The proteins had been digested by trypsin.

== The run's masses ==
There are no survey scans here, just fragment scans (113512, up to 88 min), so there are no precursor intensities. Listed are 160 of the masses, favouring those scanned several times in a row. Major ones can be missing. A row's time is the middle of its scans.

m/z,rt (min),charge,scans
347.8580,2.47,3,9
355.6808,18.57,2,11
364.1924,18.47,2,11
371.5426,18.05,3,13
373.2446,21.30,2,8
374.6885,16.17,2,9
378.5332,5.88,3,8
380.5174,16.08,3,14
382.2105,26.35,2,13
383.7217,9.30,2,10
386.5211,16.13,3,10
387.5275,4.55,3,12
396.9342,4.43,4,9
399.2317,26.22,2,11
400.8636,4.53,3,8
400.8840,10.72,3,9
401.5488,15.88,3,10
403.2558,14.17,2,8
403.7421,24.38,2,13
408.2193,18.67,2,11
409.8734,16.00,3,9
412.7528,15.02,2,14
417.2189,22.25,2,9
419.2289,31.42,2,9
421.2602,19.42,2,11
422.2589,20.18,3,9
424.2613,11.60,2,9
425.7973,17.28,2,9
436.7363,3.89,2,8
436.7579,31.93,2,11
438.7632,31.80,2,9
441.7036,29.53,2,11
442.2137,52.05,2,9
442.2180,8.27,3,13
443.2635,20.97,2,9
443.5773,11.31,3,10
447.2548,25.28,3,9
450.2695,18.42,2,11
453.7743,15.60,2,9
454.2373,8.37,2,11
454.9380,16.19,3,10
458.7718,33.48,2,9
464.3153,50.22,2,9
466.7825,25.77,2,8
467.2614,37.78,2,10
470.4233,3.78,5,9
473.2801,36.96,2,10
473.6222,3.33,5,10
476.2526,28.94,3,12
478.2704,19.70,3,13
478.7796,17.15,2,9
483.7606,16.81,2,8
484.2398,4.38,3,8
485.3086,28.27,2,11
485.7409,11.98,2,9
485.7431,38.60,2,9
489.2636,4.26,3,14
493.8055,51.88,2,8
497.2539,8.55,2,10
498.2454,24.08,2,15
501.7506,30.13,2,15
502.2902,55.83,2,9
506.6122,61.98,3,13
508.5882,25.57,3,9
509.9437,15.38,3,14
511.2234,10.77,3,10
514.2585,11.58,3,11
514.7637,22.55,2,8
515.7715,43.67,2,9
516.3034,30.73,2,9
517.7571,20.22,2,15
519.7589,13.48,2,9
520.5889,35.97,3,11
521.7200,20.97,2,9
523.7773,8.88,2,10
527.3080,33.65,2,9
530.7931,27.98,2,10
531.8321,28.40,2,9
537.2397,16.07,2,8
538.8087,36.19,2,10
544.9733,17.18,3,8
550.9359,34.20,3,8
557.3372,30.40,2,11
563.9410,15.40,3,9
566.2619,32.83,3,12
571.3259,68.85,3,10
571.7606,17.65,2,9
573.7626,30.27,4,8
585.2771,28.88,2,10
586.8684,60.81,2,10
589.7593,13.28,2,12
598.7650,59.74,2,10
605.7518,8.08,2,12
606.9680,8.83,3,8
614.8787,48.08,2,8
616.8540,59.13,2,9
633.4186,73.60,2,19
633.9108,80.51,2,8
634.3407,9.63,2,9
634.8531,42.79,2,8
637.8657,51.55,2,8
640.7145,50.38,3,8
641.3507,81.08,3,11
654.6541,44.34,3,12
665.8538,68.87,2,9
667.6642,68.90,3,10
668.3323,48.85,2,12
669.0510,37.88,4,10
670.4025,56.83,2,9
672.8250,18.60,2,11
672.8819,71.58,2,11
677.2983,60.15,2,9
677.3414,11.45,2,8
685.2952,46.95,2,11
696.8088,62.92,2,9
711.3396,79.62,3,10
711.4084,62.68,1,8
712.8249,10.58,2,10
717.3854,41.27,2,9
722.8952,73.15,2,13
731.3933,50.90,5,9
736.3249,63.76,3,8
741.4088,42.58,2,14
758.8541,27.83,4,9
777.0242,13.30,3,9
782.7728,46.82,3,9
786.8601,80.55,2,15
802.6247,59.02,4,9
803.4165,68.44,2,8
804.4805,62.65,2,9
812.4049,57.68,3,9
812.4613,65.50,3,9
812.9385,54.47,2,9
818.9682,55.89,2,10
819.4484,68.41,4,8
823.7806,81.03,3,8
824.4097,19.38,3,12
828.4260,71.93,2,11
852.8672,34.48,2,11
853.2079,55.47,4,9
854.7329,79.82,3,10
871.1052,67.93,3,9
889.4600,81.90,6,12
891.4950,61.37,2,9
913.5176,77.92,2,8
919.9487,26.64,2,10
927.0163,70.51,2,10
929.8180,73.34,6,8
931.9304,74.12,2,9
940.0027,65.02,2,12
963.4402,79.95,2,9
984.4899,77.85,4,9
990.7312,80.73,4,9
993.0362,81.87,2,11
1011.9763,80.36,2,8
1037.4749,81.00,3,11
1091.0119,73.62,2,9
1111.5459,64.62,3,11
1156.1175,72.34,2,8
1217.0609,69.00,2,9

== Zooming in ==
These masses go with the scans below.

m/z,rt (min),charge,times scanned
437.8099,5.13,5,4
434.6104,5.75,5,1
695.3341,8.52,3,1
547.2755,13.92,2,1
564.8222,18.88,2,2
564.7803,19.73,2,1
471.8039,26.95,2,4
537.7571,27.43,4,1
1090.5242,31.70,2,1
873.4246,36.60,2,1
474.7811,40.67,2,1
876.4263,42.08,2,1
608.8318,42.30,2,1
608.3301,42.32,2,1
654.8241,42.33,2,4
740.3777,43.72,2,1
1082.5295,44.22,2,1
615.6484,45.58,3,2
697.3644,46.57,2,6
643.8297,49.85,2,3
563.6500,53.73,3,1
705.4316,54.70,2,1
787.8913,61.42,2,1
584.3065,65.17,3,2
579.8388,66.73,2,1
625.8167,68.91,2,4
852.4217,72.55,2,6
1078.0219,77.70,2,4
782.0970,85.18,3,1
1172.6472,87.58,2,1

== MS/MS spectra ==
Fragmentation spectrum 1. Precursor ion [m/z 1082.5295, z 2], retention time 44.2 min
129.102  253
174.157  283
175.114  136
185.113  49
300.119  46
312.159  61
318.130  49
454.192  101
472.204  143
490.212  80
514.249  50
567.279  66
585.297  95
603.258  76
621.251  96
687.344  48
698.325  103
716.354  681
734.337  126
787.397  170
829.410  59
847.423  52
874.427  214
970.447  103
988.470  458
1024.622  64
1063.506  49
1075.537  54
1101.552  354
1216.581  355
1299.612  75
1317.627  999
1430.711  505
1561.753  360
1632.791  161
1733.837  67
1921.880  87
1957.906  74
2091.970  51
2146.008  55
Peak annotations:
* 300.119 = internal-SET-H2O
* 312.159 = b3-H2O+
* 318.130 = internal-SET
* 514.249 = b5-H2O+
* 716.354 = y6+
* 734.337 = b7+
* 787.397 = y7+
* 829.410 = b8-H2O+
* 847.423 = b8+
* 874.427 = y8+
* 988.470 = y9+
* 1063.506 = b10+
* 1101.552 = y10+
* 1216.581 = y11+
* 1299.612 = y12-H2O+
* 1317.627 = y12+
* 1430.711 = y13+
* 1561.753 = y14+
* 1632.791 = b16+
* 1733.837 = y16+
Interpretation: ISETTAMITDINSAPSEIDR
Est. probability: 99%
Alternatives: n/a

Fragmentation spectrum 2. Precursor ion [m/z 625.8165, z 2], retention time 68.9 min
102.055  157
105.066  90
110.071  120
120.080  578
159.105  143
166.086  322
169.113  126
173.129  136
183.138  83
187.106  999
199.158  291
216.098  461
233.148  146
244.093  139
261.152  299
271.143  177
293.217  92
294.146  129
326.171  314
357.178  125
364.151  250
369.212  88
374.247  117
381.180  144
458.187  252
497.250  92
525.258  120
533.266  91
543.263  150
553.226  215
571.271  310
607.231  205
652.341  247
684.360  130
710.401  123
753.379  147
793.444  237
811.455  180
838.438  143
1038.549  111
Peak annotations:
* 102.055 = Imm-E
* 120.080 = Imm-F
* 166.086 = y1+
* 187.106 = a2+
* 216.098 = internal-SQ
* 244.093 = internal-GGE
* 294.146 = y2+
* 357.178 = internal-GGEI
* 364.151 = y3-NH3+
* 381.180 = y3+
* 458.187 = b5+
* 571.271 = b6+
* 684.360 = b7+
* 753.379 = b8-H2O+
* 793.444 = y7+
Interpretation: DVGGEILSVSQF
Est. probability: 99%
Alternatives: n/a

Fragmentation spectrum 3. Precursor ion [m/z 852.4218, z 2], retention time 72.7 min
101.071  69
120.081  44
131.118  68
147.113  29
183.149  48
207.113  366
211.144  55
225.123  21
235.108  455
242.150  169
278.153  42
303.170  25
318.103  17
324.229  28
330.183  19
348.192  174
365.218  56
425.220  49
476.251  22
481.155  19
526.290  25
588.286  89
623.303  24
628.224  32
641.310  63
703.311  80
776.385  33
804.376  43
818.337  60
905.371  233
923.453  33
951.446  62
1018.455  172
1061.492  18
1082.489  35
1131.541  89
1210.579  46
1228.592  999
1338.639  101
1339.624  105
Peak annotations:
* 101.071 = Imm-Q
* 120.081 = Imm-F
* 147.113 = y1+
* 183.149 = internal-PL-CO
* 207.113 = a2+
* 211.144 = internal-PL
* 235.108 = b2+
* 242.150 = internal-LQ
* 278.153 = y2+
* 324.229 = internal-PLL
* 330.183 = b3-H2O+
* 348.192 = b3+
* 425.220 = y3+
* 476.251 = b4+
* 481.155 = internal-SDDY
* 526.290 = internal-PLLSD
* 588.286 = y4+
* 641.310 = internal-PLLSDD
* 703.311 = y5+
* 818.337 = y6+
* 905.371 = y7+
* 1018.455 = y8+
* 1131.541 = y9+
* 1210.579 = y10-H2O+
* 1228.592 = y10+
* 1338.639 = y11-H2O+
* 1339.624 = y11-NH3+
Interpretation: SFLQPLLSDDYFMK
Est. probability: 99%
Alternatives: n/a

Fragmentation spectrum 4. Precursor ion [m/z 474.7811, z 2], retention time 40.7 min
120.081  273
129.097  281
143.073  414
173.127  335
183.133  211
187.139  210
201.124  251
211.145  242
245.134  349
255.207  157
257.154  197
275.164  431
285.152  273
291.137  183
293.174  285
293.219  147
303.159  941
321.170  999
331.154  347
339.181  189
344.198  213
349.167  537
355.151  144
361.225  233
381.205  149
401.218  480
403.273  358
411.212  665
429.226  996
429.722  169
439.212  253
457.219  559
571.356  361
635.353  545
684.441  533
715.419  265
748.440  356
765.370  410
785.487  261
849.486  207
Peak annotations:
* 173.127 = a2+
* 201.124 = b2+
* 571.356 = y5-CH4SO+
* 635.353 = y5+
* 684.441 = y6-CH4SO+
* 748.440 = y6+
* 785.487 = y7-CH4SO+
* 849.486 = y7+
Interpretation: VTISM(+15.99)LLR
Est. probability: 40%
Alternatives: VTLSM(+15.99)ILR, probability 40%; SLIPSYIR, probability 10%

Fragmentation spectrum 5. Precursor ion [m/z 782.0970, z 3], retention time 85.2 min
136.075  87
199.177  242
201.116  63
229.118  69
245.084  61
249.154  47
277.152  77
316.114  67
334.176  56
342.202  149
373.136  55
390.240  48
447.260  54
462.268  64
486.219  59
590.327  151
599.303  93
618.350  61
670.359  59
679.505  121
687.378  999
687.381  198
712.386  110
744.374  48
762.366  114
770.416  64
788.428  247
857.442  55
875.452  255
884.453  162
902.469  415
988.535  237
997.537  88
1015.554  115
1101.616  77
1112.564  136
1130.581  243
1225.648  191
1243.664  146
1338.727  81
Peak annotations:
* 136.075 = Imm-Y
* 229.118 = internal-LD
* 277.152 = internal-IY
* 316.114 = internal-DEA
* 334.176 = internal-GIY
* 342.202 = b3+
* 373.136 = internal-DEAG
* 390.240 = internal-IYL
* 447.260 = internal-GIYL
* 462.268 = y4+
* 590.327 = y6+
* 599.303 = b6+
* 687.378 = y7+
* 712.386 = b7+
* 770.416 = y8-H2O+
* 788.428 = y8+
* 857.442 = b8-H2O+
* 875.452 = b8+
* 884.453 = y9-H2O+
* 902.469 = y9+
* 988.535 = b9+
* 997.537 = y10-H2O+
* 1015.554 = y10+
* 1101.616 = b10+
* 1112.564 = y11-H2O+
* 1130.581 = y11+
* 1225.648 = y12-H2O+
* 1243.664 = y12+
* 1338.727 = y13-H2O+
Interpretation: LLDEAGIYLILDLNTPGASISR
Est. probability: 98%
Alternatives: n/a

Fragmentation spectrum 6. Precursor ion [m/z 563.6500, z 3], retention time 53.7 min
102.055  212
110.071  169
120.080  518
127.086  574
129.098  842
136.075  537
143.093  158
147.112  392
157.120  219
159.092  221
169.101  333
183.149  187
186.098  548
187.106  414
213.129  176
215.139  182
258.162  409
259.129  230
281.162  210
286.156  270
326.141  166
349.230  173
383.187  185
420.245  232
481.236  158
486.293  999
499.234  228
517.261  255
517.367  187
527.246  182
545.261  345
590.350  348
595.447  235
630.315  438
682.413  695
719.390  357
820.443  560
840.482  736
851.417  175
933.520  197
Peak annotations:
* 102.055 = Imm-E
* 147.112 = y1+
* 420.245 = y4+
* 590.350 = y6+
* 719.390 = y7+
* 820.443 = y8+
* 933.520 = y9+
Interpretation: GQSPGTLLITEAVSVSK at M+2
Est. probability: 90%
Alternatives: n/a

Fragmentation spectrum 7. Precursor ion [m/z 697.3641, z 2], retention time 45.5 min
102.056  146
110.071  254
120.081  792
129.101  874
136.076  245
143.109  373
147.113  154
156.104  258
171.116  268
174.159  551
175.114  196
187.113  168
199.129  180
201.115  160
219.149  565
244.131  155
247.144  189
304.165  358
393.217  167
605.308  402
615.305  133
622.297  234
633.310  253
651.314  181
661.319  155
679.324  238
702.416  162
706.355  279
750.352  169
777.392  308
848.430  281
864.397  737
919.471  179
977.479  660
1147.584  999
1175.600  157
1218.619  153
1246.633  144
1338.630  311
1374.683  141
Peak annotations:
* 120.081 = Imm-F
* 219.149 = a2+
* 247.144 = b2+
* 304.165 = b3+
* 622.297 = y5+
* 750.352 = y6+
* 864.397 = y7+
* 977.479 = y8+
* 1147.584 = y10+
Interpretation: FVGLLNQNDFAR
Est. probability: 99%
Alternatives: n/a

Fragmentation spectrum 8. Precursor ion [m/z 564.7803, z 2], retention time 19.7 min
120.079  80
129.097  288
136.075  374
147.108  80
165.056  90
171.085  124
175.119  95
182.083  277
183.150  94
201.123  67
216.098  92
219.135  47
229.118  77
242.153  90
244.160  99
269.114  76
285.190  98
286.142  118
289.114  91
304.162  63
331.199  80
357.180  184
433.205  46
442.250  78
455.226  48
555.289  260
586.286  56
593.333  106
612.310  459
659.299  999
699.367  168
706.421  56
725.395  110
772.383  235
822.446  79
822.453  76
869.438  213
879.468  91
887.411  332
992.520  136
Peak annotations:
* 175.119 = y1+
* 242.153 = b3+
* 286.142 = internal-GLD
* 304.162 = y2+
* 357.180 = b4+
* 433.205 = y3+
* 659.299 = y5+
* 772.383 = y6+
* 887.411 = y7+
Interpretation: AGLDLPEEER
Est. probability: 99%
Alternatives: n/a

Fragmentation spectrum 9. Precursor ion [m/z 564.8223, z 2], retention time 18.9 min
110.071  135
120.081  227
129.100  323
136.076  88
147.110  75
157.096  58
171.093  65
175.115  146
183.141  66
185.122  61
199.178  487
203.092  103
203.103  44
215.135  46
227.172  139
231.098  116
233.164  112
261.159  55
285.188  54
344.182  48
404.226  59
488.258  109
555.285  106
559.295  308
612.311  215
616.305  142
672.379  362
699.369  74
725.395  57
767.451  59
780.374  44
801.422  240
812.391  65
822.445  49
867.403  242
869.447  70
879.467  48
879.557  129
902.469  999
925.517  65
Peak annotations:
* 199.178 = a2+
* 203.103 = internal-TE-CO
* 227.172 = b2+
* 231.098 = internal-TE
* 344.182 = internal-ITE
* 488.258 = y4+
* 559.295 = y5+
* 672.379 = y6+
* 801.422 = y7+
* 902.469 = y8+
Interpretation: LITELANQAR
Est. probability: 99%
Alternatives: n/a

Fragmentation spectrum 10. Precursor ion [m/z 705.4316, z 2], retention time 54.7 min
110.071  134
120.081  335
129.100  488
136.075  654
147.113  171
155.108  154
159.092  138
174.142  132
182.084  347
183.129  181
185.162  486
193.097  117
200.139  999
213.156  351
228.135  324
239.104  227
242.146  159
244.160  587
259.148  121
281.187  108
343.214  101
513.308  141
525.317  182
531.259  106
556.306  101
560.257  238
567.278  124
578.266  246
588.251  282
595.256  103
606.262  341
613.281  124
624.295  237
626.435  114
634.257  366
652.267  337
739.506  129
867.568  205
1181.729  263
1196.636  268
Peak annotations:
* 147.113 = y1+
* 200.139 = a2+
* 228.135 = b2+
* 739.506 = y7+
* 867.568 = y8+
* 1181.729 = y11+
Interpretation: NINSLQILVAVPK at M+1
Est. probability: 80%
Alternatives: n/a

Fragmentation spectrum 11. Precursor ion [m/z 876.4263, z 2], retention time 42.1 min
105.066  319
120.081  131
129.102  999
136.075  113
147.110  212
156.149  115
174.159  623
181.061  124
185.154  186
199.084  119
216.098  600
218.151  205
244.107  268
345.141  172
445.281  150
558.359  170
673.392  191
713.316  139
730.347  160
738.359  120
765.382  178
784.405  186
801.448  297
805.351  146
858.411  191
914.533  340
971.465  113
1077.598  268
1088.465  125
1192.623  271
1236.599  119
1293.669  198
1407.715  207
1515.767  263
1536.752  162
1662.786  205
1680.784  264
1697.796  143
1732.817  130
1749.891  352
Peak annotations:
* 129.102 = y1-H2O+
* 136.075 = Imm-Y
* 147.110 = y1+
* 216.098 = b2+
* 218.151 = y2+
* 345.141 = b3+
* 445.281 = y4+
* 558.359 = y5+
* 673.392 = y6+
* 801.448 = y7+
* 914.533 = y8+
* 1077.598 = y9+
* 1192.623 = y10+
* 1293.669 = y11+
* 1407.715 = y12+
* 1536.752 = y13+
Interpretation: SQENTDYLQDLNIAK
Est. probability: 99%
Alternatives: n/a

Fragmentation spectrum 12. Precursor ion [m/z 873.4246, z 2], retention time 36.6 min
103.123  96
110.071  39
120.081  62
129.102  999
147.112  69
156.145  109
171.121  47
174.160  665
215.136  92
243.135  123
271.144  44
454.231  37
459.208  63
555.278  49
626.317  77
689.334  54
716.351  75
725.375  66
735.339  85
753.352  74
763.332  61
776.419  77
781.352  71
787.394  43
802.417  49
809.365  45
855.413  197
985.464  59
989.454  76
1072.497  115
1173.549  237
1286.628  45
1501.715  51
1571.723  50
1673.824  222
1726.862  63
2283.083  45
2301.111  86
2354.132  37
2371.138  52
Peak annotations:
* 129.102 = y1-H2O+
* 147.112 = y1+
* 215.136 = a2+
* 243.135 = b2+
* 454.231 = y4+
* 459.208 = b4+
* 555.278 = y5+
* 626.317 = y6+
* 725.375 = y7+
* 985.464 = y9+
* 1072.497 = y10+
* 1173.549 = y11+
* 1286.628 = y12+
Interpretation: LETDITSEMVATGSYK at M+1
Est. probability: 99%
Alternatives: n/a

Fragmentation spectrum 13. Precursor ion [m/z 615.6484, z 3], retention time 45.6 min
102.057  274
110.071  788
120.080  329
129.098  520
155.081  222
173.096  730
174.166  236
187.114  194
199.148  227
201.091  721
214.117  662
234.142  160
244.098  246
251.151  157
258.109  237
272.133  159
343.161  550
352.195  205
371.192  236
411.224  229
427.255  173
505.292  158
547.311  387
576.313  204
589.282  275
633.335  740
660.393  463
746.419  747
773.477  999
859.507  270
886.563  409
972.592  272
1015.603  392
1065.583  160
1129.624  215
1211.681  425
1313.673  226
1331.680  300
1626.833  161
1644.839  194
Peak annotations:
* 120.080 = Imm-F
* 547.311 = y5+
* 660.393 = y6+
* 773.477 = y7+
* 886.563 = y8+
* 1015.603 = y9+
Interpretation: EFYNEFELLLTLDAK
Est. probability: 90%
Alternatives: n/a

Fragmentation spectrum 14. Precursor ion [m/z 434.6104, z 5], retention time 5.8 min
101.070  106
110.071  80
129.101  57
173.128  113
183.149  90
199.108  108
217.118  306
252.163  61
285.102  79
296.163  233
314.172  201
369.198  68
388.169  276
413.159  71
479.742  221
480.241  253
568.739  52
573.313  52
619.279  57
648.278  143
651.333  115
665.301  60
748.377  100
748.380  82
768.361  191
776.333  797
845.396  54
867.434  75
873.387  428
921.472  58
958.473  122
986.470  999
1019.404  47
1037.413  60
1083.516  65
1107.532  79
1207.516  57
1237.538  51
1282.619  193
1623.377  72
Peak annotations:
* 101.070 = Imm-Q
* 110.071 = Imm-H
* 296.163 = b6-H2O++
* 369.198 = y3+
* 619.279 = y17+++
* 651.333 = y6+
* 748.380 = y7+
Interpretation: LTVASHEEMHNTAPPGQGHR
Est. probability: 90%
Alternatives: n/a

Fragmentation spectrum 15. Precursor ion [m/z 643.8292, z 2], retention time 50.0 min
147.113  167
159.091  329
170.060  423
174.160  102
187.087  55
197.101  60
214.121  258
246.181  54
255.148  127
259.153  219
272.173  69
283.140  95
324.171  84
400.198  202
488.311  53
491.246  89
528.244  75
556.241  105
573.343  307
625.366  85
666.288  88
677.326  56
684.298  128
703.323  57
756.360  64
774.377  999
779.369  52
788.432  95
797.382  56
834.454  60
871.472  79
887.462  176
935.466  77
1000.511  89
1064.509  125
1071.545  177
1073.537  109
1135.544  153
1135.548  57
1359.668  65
Peak annotations:
* 147.113 = y1+
* 159.091 = Imm-W
* 214.121 = b2+
* 400.198 = b3+
* 491.246 = y4+
* 677.326 = y5+
* 756.360 = y6-H2O+
* 774.377 = y6+
* 887.462 = y7+
* 1073.537 = y8+
Interpretation: VNWLPWSEQK
Est. probability: 99%
Alternatives: n/a

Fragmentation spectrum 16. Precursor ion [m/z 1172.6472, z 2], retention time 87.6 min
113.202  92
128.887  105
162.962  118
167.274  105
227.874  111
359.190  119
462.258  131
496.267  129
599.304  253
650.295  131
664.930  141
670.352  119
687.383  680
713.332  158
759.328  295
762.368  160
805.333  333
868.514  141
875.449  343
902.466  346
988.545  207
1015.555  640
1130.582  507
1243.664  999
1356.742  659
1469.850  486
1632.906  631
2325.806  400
The same neutral mass as scan 5, in a different charge state, but 2 min later. The peaks in common include that scan's b6+, b8+, b9+, y7+, y9+, y10+, y11+ and y12+.
Peak annotations:
* 359.190 = internal-ASIS
* 599.304 = b6+
* 670.352 = y7-NH3+
* 687.383 = y7+
* 875.449 = b8+
* 902.466 = y9+
* 988.545 = b9+
* 1015.555 = y10+
* 1130.582 = y11+
* 1243.664 = y12+
* 1356.742 = y13+
* 1469.850 = y14+
* 1632.906 = y15+
Interpretation: LLDEAGIYLILDLNTPGASISR
Est. probability: 90%
Alternatives: n/a

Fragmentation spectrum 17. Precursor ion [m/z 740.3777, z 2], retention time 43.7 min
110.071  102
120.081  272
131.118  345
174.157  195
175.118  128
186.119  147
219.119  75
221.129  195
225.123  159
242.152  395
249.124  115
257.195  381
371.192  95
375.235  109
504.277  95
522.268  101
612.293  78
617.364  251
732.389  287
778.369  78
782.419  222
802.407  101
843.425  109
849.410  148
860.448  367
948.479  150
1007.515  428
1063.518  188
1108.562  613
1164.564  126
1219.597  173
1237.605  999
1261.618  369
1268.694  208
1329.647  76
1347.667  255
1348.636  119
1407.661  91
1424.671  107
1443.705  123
Peak annotations:
* 120.081 = Imm-F
* 175.118 = y1+
* 221.129 = internal-TF-CO
* 225.123 = b2-NH3+
* 242.152 = b2+
* 249.124 = internal-TF
* 371.192 = b3+
* 375.235 = y3+
* 504.277 = y4+
* 617.364 = y5+
* 732.389 = y6+
* 843.425 = y7-NH3+
* 860.448 = y7+
* 1007.515 = y8+
* 1108.562 = y9+
* 1219.597 = y10-H2O+
* 1237.605 = y10+
* 1348.636 = y11-NH3+
Interpretation: LQETFQDLESLR at M+1
Est. probability: 99%
Alternatives: n/a

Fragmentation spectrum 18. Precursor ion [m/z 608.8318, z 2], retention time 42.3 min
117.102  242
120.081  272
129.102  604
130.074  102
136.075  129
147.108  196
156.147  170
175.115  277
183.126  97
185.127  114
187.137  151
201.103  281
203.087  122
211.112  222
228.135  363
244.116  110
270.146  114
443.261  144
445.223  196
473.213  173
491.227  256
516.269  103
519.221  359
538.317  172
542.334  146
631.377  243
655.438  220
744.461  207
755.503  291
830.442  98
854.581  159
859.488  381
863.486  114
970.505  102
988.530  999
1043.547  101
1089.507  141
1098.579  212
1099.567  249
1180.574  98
Peak annotations:
* 228.135 = b2+
* 631.377 = y5+
* 744.461 = y6+
* 859.488 = y7+
* 988.530 = y8+
* 1098.579 = y9-H2O+
* 1099.567 = y9-NH3+
Interpretation: VQEDLTELIR at M+1
Est. probability: 90%
Alternatives: n/a

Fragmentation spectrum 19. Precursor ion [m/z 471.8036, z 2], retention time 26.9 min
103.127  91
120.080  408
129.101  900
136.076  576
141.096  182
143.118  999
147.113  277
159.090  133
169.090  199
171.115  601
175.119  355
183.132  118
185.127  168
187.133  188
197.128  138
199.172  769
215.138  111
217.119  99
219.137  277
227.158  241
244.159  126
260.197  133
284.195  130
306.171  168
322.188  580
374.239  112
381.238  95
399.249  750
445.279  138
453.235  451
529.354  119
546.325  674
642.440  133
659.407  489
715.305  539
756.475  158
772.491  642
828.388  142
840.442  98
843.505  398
Peak annotations:
* 129.101 = y1-H2O+
* 143.118 = a2+
* 147.113 = y1+
* 171.115 = b2+
* 260.197 = y2+
* 284.195 = b3+
* 374.239 = y3+
* 445.279 = y4+
* 546.325 = y5+
* 659.407 = y6+
* 772.491 = y7+
Interpretation: AVLLTANLK
Est. probability: 99%
Alternatives: n/a

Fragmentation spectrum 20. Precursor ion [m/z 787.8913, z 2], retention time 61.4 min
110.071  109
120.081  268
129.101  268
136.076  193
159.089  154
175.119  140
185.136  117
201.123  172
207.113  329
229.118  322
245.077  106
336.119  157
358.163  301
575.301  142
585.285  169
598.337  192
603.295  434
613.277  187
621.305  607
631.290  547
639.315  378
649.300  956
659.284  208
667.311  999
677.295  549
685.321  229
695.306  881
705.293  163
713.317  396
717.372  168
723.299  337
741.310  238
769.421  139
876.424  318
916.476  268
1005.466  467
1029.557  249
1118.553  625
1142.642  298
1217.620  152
Peak annotations:
* 120.081 = Imm-F
* 136.076 = Imm-Y
* 175.119 = y1+
* 201.123 = a2+
* 229.118 = b2+
* 358.163 = b3+
* 598.337 = y4+
* 876.424 = y6+
* 1005.466 = y7+
* 1118.553 = y8+
* 1217.620 = y9+
Interpretation: LDEVLEYDYFLR
Est. probability: 99%
Alternatives: n/a

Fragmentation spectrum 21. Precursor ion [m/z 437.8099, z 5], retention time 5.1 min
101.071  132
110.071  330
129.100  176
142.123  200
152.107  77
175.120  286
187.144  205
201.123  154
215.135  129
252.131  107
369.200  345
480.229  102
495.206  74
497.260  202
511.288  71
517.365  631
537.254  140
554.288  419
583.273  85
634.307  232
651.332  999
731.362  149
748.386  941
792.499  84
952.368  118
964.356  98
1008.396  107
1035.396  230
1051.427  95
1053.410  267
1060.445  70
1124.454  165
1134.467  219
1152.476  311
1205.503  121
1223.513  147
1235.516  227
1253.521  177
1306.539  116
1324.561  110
Compared with scan 14, this peptide measures about 16.00 Da heavier. The peaks in common include scan 14's y3+, y6+ and y7+.
Peak annotations:
* 101.071 = Imm-Q
* 110.071 = Imm-H
* 175.120 = y1+
* 187.144 = a2+
* 201.123 = internal-TV
* 369.200 = y3+
* 480.229 = y4-NH3+
* 497.260 = y4+
* 537.254 = y5-NH3+
* 554.288 = y5+
* 634.307 = y6-NH3+
* 651.332 = y6+
* 731.362 = y7-NH3+
* 748.386 = y7+
Interpretation: LTVASHEEM(+15.99)HNTAPPGQGHR
Est. probability: 90%
Alternatives: n/a

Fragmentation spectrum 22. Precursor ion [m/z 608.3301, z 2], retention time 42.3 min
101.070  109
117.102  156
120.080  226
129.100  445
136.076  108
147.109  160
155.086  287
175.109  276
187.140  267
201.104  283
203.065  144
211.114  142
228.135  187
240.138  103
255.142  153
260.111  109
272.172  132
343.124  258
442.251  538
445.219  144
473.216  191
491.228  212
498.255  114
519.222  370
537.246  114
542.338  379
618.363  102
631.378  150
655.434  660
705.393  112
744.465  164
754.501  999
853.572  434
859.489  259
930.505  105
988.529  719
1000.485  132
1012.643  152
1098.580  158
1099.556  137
Peak annotations:
* 101.070 = Imm-Q
* 228.135 = b2+
* 631.378 = y5+
* 744.465 = y6+
* 859.489 = y7+
* 988.529 = y8+
* 1098.580 = y9-H2O+
* 1099.556 = y9-NH3+
Interpretation: VQEDLTELIR
Est. probability: 90%
Alternatives: n/a

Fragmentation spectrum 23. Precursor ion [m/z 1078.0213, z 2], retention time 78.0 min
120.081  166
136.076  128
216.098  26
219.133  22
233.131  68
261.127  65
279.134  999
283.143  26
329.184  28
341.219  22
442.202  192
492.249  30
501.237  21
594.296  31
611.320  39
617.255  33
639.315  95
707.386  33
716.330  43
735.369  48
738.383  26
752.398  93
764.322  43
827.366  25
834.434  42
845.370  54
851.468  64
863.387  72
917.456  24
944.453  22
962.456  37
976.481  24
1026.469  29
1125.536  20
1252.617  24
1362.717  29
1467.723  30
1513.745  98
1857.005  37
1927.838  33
Peak annotations:
* 120.081 = Imm-F
* 136.076 = Imm-Y
* 216.098 = internal-TN
* 279.134 = y2+
* 283.143 = a2+
* 329.184 = internal-TNL
* 341.219 = internal-NLI
* 442.202 = y3+
* 492.249 = internal-YTNL
* 611.320 = a5+
* 639.315 = b5+
* 735.369 = b6-NH3+
* 752.398 = b6+
* 834.434 = b7-NH3+
* 851.468 = b7+
* 1252.617 = b11+
* 1467.723 = b14+
Interpretation: FYTNLIVGSQESGAFVYPY
Est. probability: 90%
Alternatives: n/a

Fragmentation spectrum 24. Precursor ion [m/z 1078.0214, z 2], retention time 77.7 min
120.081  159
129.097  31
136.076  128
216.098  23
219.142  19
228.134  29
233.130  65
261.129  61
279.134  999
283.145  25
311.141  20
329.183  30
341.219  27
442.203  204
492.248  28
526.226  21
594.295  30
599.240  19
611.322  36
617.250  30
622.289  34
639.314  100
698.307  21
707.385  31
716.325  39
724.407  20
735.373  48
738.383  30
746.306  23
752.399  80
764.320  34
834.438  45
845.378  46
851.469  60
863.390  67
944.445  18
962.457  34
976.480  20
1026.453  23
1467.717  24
Same precursor as scan 23 and at about the same time. Shared peaks include that scan's b5+, b6+, b7+, b14+, y2+ and y3+.
Peak annotations:
* 120.081 = Imm-F
* 136.076 = Imm-Y
* 216.098 = internal-TN
* 228.134 = internal-NL
* 279.134 = y2+
* 283.145 = a2+
* 311.141 = b2+
* 329.183 = internal-TNL
* 341.219 = internal-NLI
* 442.203 = y3+
* 492.248 = internal-YTNL
* 526.226 = b4+
* 611.322 = a5+
* 622.289 = b5-NH3+
* 639.314 = b5+
* 724.407 = a6+
* 735.373 = b6-NH3+
* 752.399 = b6+
* 834.438 = b7-NH3+
* 851.469 = b7+
* 1467.717 = b14+
Interpretation: FYTNLIVGSQESGAFVYPY
Est. probability: 90%
Alternatives: n/a

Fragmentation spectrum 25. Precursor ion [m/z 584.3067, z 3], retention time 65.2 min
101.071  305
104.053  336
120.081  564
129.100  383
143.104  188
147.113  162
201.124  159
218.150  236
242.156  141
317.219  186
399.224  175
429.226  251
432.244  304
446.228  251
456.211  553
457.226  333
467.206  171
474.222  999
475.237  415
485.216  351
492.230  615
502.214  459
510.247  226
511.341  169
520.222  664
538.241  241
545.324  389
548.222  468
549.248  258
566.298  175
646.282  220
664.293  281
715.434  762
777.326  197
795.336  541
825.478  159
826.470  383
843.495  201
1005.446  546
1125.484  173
Peak annotations:
* 101.071 = Imm-Q
* 104.053 = Imm-M
* 120.081 = Imm-F
* 147.113 = y1+
* 201.124 = y2-NH3+
* 218.150 = y2+
* 317.219 = y3+
* 399.224 = internal-GIID
* 432.244 = y4+
* 538.241 = b10-H2O++
* 545.324 = y5+
* 646.282 = b6-H2O+
* 664.293 = b6+
* 715.434 = y7+
* 777.326 = b7-H2O+
* 795.336 = b7+
* 825.478 = y8-H2O+
* 826.470 = y8-NH3+
* 843.495 = y8+
Interpretation: GDKFDTMLQGIIDVAK
Est. probability: 99%
Alternatives: n/a

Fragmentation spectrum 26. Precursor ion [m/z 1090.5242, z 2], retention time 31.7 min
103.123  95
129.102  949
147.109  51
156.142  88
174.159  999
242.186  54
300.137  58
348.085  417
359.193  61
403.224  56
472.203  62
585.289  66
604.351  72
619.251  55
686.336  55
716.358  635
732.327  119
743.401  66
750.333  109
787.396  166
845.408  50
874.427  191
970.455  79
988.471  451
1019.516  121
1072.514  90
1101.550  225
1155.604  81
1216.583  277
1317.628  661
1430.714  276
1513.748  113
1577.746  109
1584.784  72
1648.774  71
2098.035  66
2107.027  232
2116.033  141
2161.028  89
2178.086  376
Against scan 1, this peptide measures about 15.99 Da heavier. Shared peaks include scan 1's y6+, y7+, y8+, y9+, y10+, y11+, y12+ and y13+. Shifted by that mass: that scan's b7+ to 750.333, b16+ to 1648.774, y14+ to 1577.746.
Peak annotations:
* 585.289 = b6-H2O+
* 686.336 = b7-CH4SO+
* 716.358 = y6+
* 732.327 = b7-H2O+
* 750.333 = b7+
* 787.396 = y7+
* 845.408 = b8-H2O+
* 874.427 = y8+
* 970.455 = y9-H2O+
* 988.471 = y9+
* 1101.550 = y10+
* 1216.583 = y11+
* 1317.628 = y12+
* 1430.714 = y13+
* 1513.748 = y14-CH4SO+
* 1577.746 = y14+
* 1584.784 = y15-CH4SO+
* 1648.774 = b16+
Interpretation: ISETTAM(+15.99)ITDINSAPSEIDR
Est. probability: 99%
Alternatives: n/a

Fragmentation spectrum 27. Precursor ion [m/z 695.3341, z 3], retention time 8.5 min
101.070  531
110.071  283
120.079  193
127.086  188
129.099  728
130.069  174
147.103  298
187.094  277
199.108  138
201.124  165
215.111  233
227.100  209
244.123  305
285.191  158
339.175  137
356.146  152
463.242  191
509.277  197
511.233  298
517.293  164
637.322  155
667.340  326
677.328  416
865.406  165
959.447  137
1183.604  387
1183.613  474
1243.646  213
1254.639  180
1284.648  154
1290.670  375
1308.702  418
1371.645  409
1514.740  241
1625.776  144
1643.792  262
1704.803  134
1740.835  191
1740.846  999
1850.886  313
Peak annotations:
* 101.070 = Imm-Q
* 1183.604 = y11+
* 1284.648 = y12+
* 1514.740 = y14+
* 1625.776 = y15-H2O+
* 1643.792 = y15+
* 1740.835 = y16+
* 1850.886 = y17-H2O+
Interpretation: VDQPEETTPDNGRLPDATK at M+1
Est. probability: 75%
Alternatives: n/a

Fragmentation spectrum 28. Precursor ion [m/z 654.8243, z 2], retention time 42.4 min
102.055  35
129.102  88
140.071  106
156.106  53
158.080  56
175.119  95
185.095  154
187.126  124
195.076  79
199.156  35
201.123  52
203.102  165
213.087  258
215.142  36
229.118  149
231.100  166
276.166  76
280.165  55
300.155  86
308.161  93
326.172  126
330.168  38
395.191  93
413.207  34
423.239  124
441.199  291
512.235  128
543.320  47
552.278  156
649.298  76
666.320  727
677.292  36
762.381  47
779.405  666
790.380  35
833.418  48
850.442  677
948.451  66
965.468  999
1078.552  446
Peak annotations:
* 102.055 = a1+
* 175.119 = y1+
* 201.123 = internal-LD-CO
* 203.102 = a2+
* 213.087 = b2-H2O+
* 229.118 = internal-LD
* 231.100 = b2+
* 276.166 = y2+
* 300.155 = internal-LDA
* 326.172 = b3-H2O+
* 330.168 = internal-TLD
* 423.239 = y3+
* 441.199 = b4-H2O+
* 512.235 = b5-H2O+
* 552.278 = y4+
* 649.298 = y5-NH3+
* 666.320 = y5+
* 762.381 = y6-NH3+
* 779.405 = y6+
* 833.418 = y7-NH3+
* 850.442 = y7+
* 965.468 = y8+
* 1078.552 = y9+
Interpretation: ETLDALNEFTR
Est. probability: 99%
Alternatives: n/a

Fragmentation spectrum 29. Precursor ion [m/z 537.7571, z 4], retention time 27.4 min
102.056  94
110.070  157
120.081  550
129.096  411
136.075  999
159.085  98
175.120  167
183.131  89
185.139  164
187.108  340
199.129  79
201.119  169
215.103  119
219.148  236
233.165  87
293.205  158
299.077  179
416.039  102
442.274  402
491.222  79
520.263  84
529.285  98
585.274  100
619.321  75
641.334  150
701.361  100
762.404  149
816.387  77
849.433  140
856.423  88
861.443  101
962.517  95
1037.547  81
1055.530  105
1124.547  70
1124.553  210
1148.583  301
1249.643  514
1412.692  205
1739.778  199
Peak annotations:
* 102.056 = a1+
* 110.070 = Imm-H
* 136.075 = Imm-Y
* 175.120 = y1+
* 762.404 = y6+
* 849.433 = y7+
* 962.517 = y8+
* 1148.583 = y10+
* 1249.643 = y11+
* 1412.692 = y12+
Interpretation: EDVDLYYTGELSHHEALR at M+1
Est. probability: 90%
Alternatives: n/a

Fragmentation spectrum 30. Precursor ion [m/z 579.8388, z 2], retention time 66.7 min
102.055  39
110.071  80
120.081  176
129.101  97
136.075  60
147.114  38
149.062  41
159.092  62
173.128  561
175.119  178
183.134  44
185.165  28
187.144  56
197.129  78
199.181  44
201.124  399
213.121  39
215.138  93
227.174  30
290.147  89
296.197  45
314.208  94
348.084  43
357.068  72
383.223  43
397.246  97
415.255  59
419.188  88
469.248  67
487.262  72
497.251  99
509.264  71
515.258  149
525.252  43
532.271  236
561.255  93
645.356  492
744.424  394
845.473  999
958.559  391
Peak annotations:
* 102.055 = Imm-E
* 173.128 = a2+
* 175.119 = y1+
* 187.144 = internal-IT-CO
* 197.129 = internal-IT-H2O
* 199.181 = internal-LI-CO
* 201.124 = b2+
* 215.138 = internal-IT
* 227.174 = internal-LI
* 290.147 = y2+
* 296.197 = b3-H2O+
* 314.208 = b3+
* 397.246 = b4-H2O+
* 415.255 = b4+
* 419.188 = y3+
* 532.271 = y4+
* 645.356 = y5+
* 744.424 = y6+
* 845.473 = y7+
* 958.559 = y8+
Interpretation: SLITVLLEDR
Est. probability: 99%
Alternatives: n/a

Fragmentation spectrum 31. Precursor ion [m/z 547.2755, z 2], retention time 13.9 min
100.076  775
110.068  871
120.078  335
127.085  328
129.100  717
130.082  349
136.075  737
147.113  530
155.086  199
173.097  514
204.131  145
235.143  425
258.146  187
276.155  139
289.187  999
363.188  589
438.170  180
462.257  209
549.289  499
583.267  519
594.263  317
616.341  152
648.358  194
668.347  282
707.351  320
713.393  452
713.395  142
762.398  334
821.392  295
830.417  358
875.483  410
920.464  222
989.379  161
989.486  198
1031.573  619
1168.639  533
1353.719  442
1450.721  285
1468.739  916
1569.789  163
Peak annotations:
* 120.078 = Imm-F
* 136.075 = Imm-Y
* 147.113 = y1+
* 204.131 = y2+
* 235.143 = a2+
* 830.417 = y7+
Interpretation: YVNDFLHGK at M+1
Est. probability: 45%
Alternatives: n/a

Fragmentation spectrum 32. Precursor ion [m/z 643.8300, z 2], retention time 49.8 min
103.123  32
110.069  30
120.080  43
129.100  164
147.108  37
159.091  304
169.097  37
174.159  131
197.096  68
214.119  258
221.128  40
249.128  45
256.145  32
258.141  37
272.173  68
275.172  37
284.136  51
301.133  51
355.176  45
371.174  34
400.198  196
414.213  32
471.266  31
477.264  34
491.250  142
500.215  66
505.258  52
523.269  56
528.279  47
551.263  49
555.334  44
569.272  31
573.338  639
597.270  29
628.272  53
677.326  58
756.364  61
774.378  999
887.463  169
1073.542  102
Same precursor as scan 15 and at about the same time. Shared peaks include that scan's b2+, b3+, y4+, y5+, y6+, y7+ and y8+.
Peak annotations:
* 159.091 = Imm-W
* 214.119 = b2+
* 275.172 = y2+
* 371.174 = internal-PWS
* 400.198 = b3+
* 414.213 = internal-NWL
* 491.250 = y4+
* 500.215 = internal-PWSE
* 628.272 = internal-PWSEQ
* 677.326 = y5+
* 756.364 = y6-H2O+
* 774.378 = y6+
* 887.463 = y7+
* 1073.542 = y8+
Interpretation: VNWLPWSEQK
Est. probability: 99%
Alternatives: n/a

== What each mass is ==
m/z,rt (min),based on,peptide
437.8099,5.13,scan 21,LTVASHEEM(+15.99)HNTAPPGQGHR
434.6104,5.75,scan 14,LTVASHEEMHNTAPPGQGHR
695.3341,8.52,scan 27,VDQPEETTPDNGRLPDATK at M+1 (uncertain)
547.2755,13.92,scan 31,YVNDFLHGK at M+1 (only a guess)
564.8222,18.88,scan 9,LITELANQAR
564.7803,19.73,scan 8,AGLDLPEEER
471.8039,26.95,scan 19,AVLLTANLK
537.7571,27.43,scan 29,EDVDLYYTGELSHHEALR at M+1
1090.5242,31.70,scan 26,ISETTAM(+15.99)ITDINSAPSEIDR
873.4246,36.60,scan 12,LETDITSEMVATGSYK at M+1
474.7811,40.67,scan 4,VTISM(+15.99)LLR (only a guess)
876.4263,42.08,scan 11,SQENTDYLQDLNIAK
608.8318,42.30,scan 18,VQEDLTELIR at M+1
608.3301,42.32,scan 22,VQEDLTELIR
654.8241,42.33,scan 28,ETLDALNEFTR
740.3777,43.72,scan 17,LQETFQDLESLR at M+1
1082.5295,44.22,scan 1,ISETTAMITDINSAPSEIDR
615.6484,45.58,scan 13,EFYNEFELLLTLDAK
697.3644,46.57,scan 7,FVGLLNQNDFAR
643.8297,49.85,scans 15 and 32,VNWLPWSEQK
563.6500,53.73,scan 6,GQSPGTLLITEAVSVSK at M+2
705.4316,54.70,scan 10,NINSLQILVAVPK at M+1 (uncertain)
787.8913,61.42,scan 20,LDEVLEYDYFLR
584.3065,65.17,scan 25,GDKFDTMLQGIIDVAK
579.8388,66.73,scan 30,SLITVLLEDR
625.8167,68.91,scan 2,DVGGEILSVSQF
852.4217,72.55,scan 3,SFLQPLLSDDYFMK
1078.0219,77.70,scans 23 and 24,FYTNLIVGSQESGAFVYPY
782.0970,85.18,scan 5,LLDEAGIYLILDLNTPGASISR
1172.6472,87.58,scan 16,LLDEAGIYLILDLNTPGASISR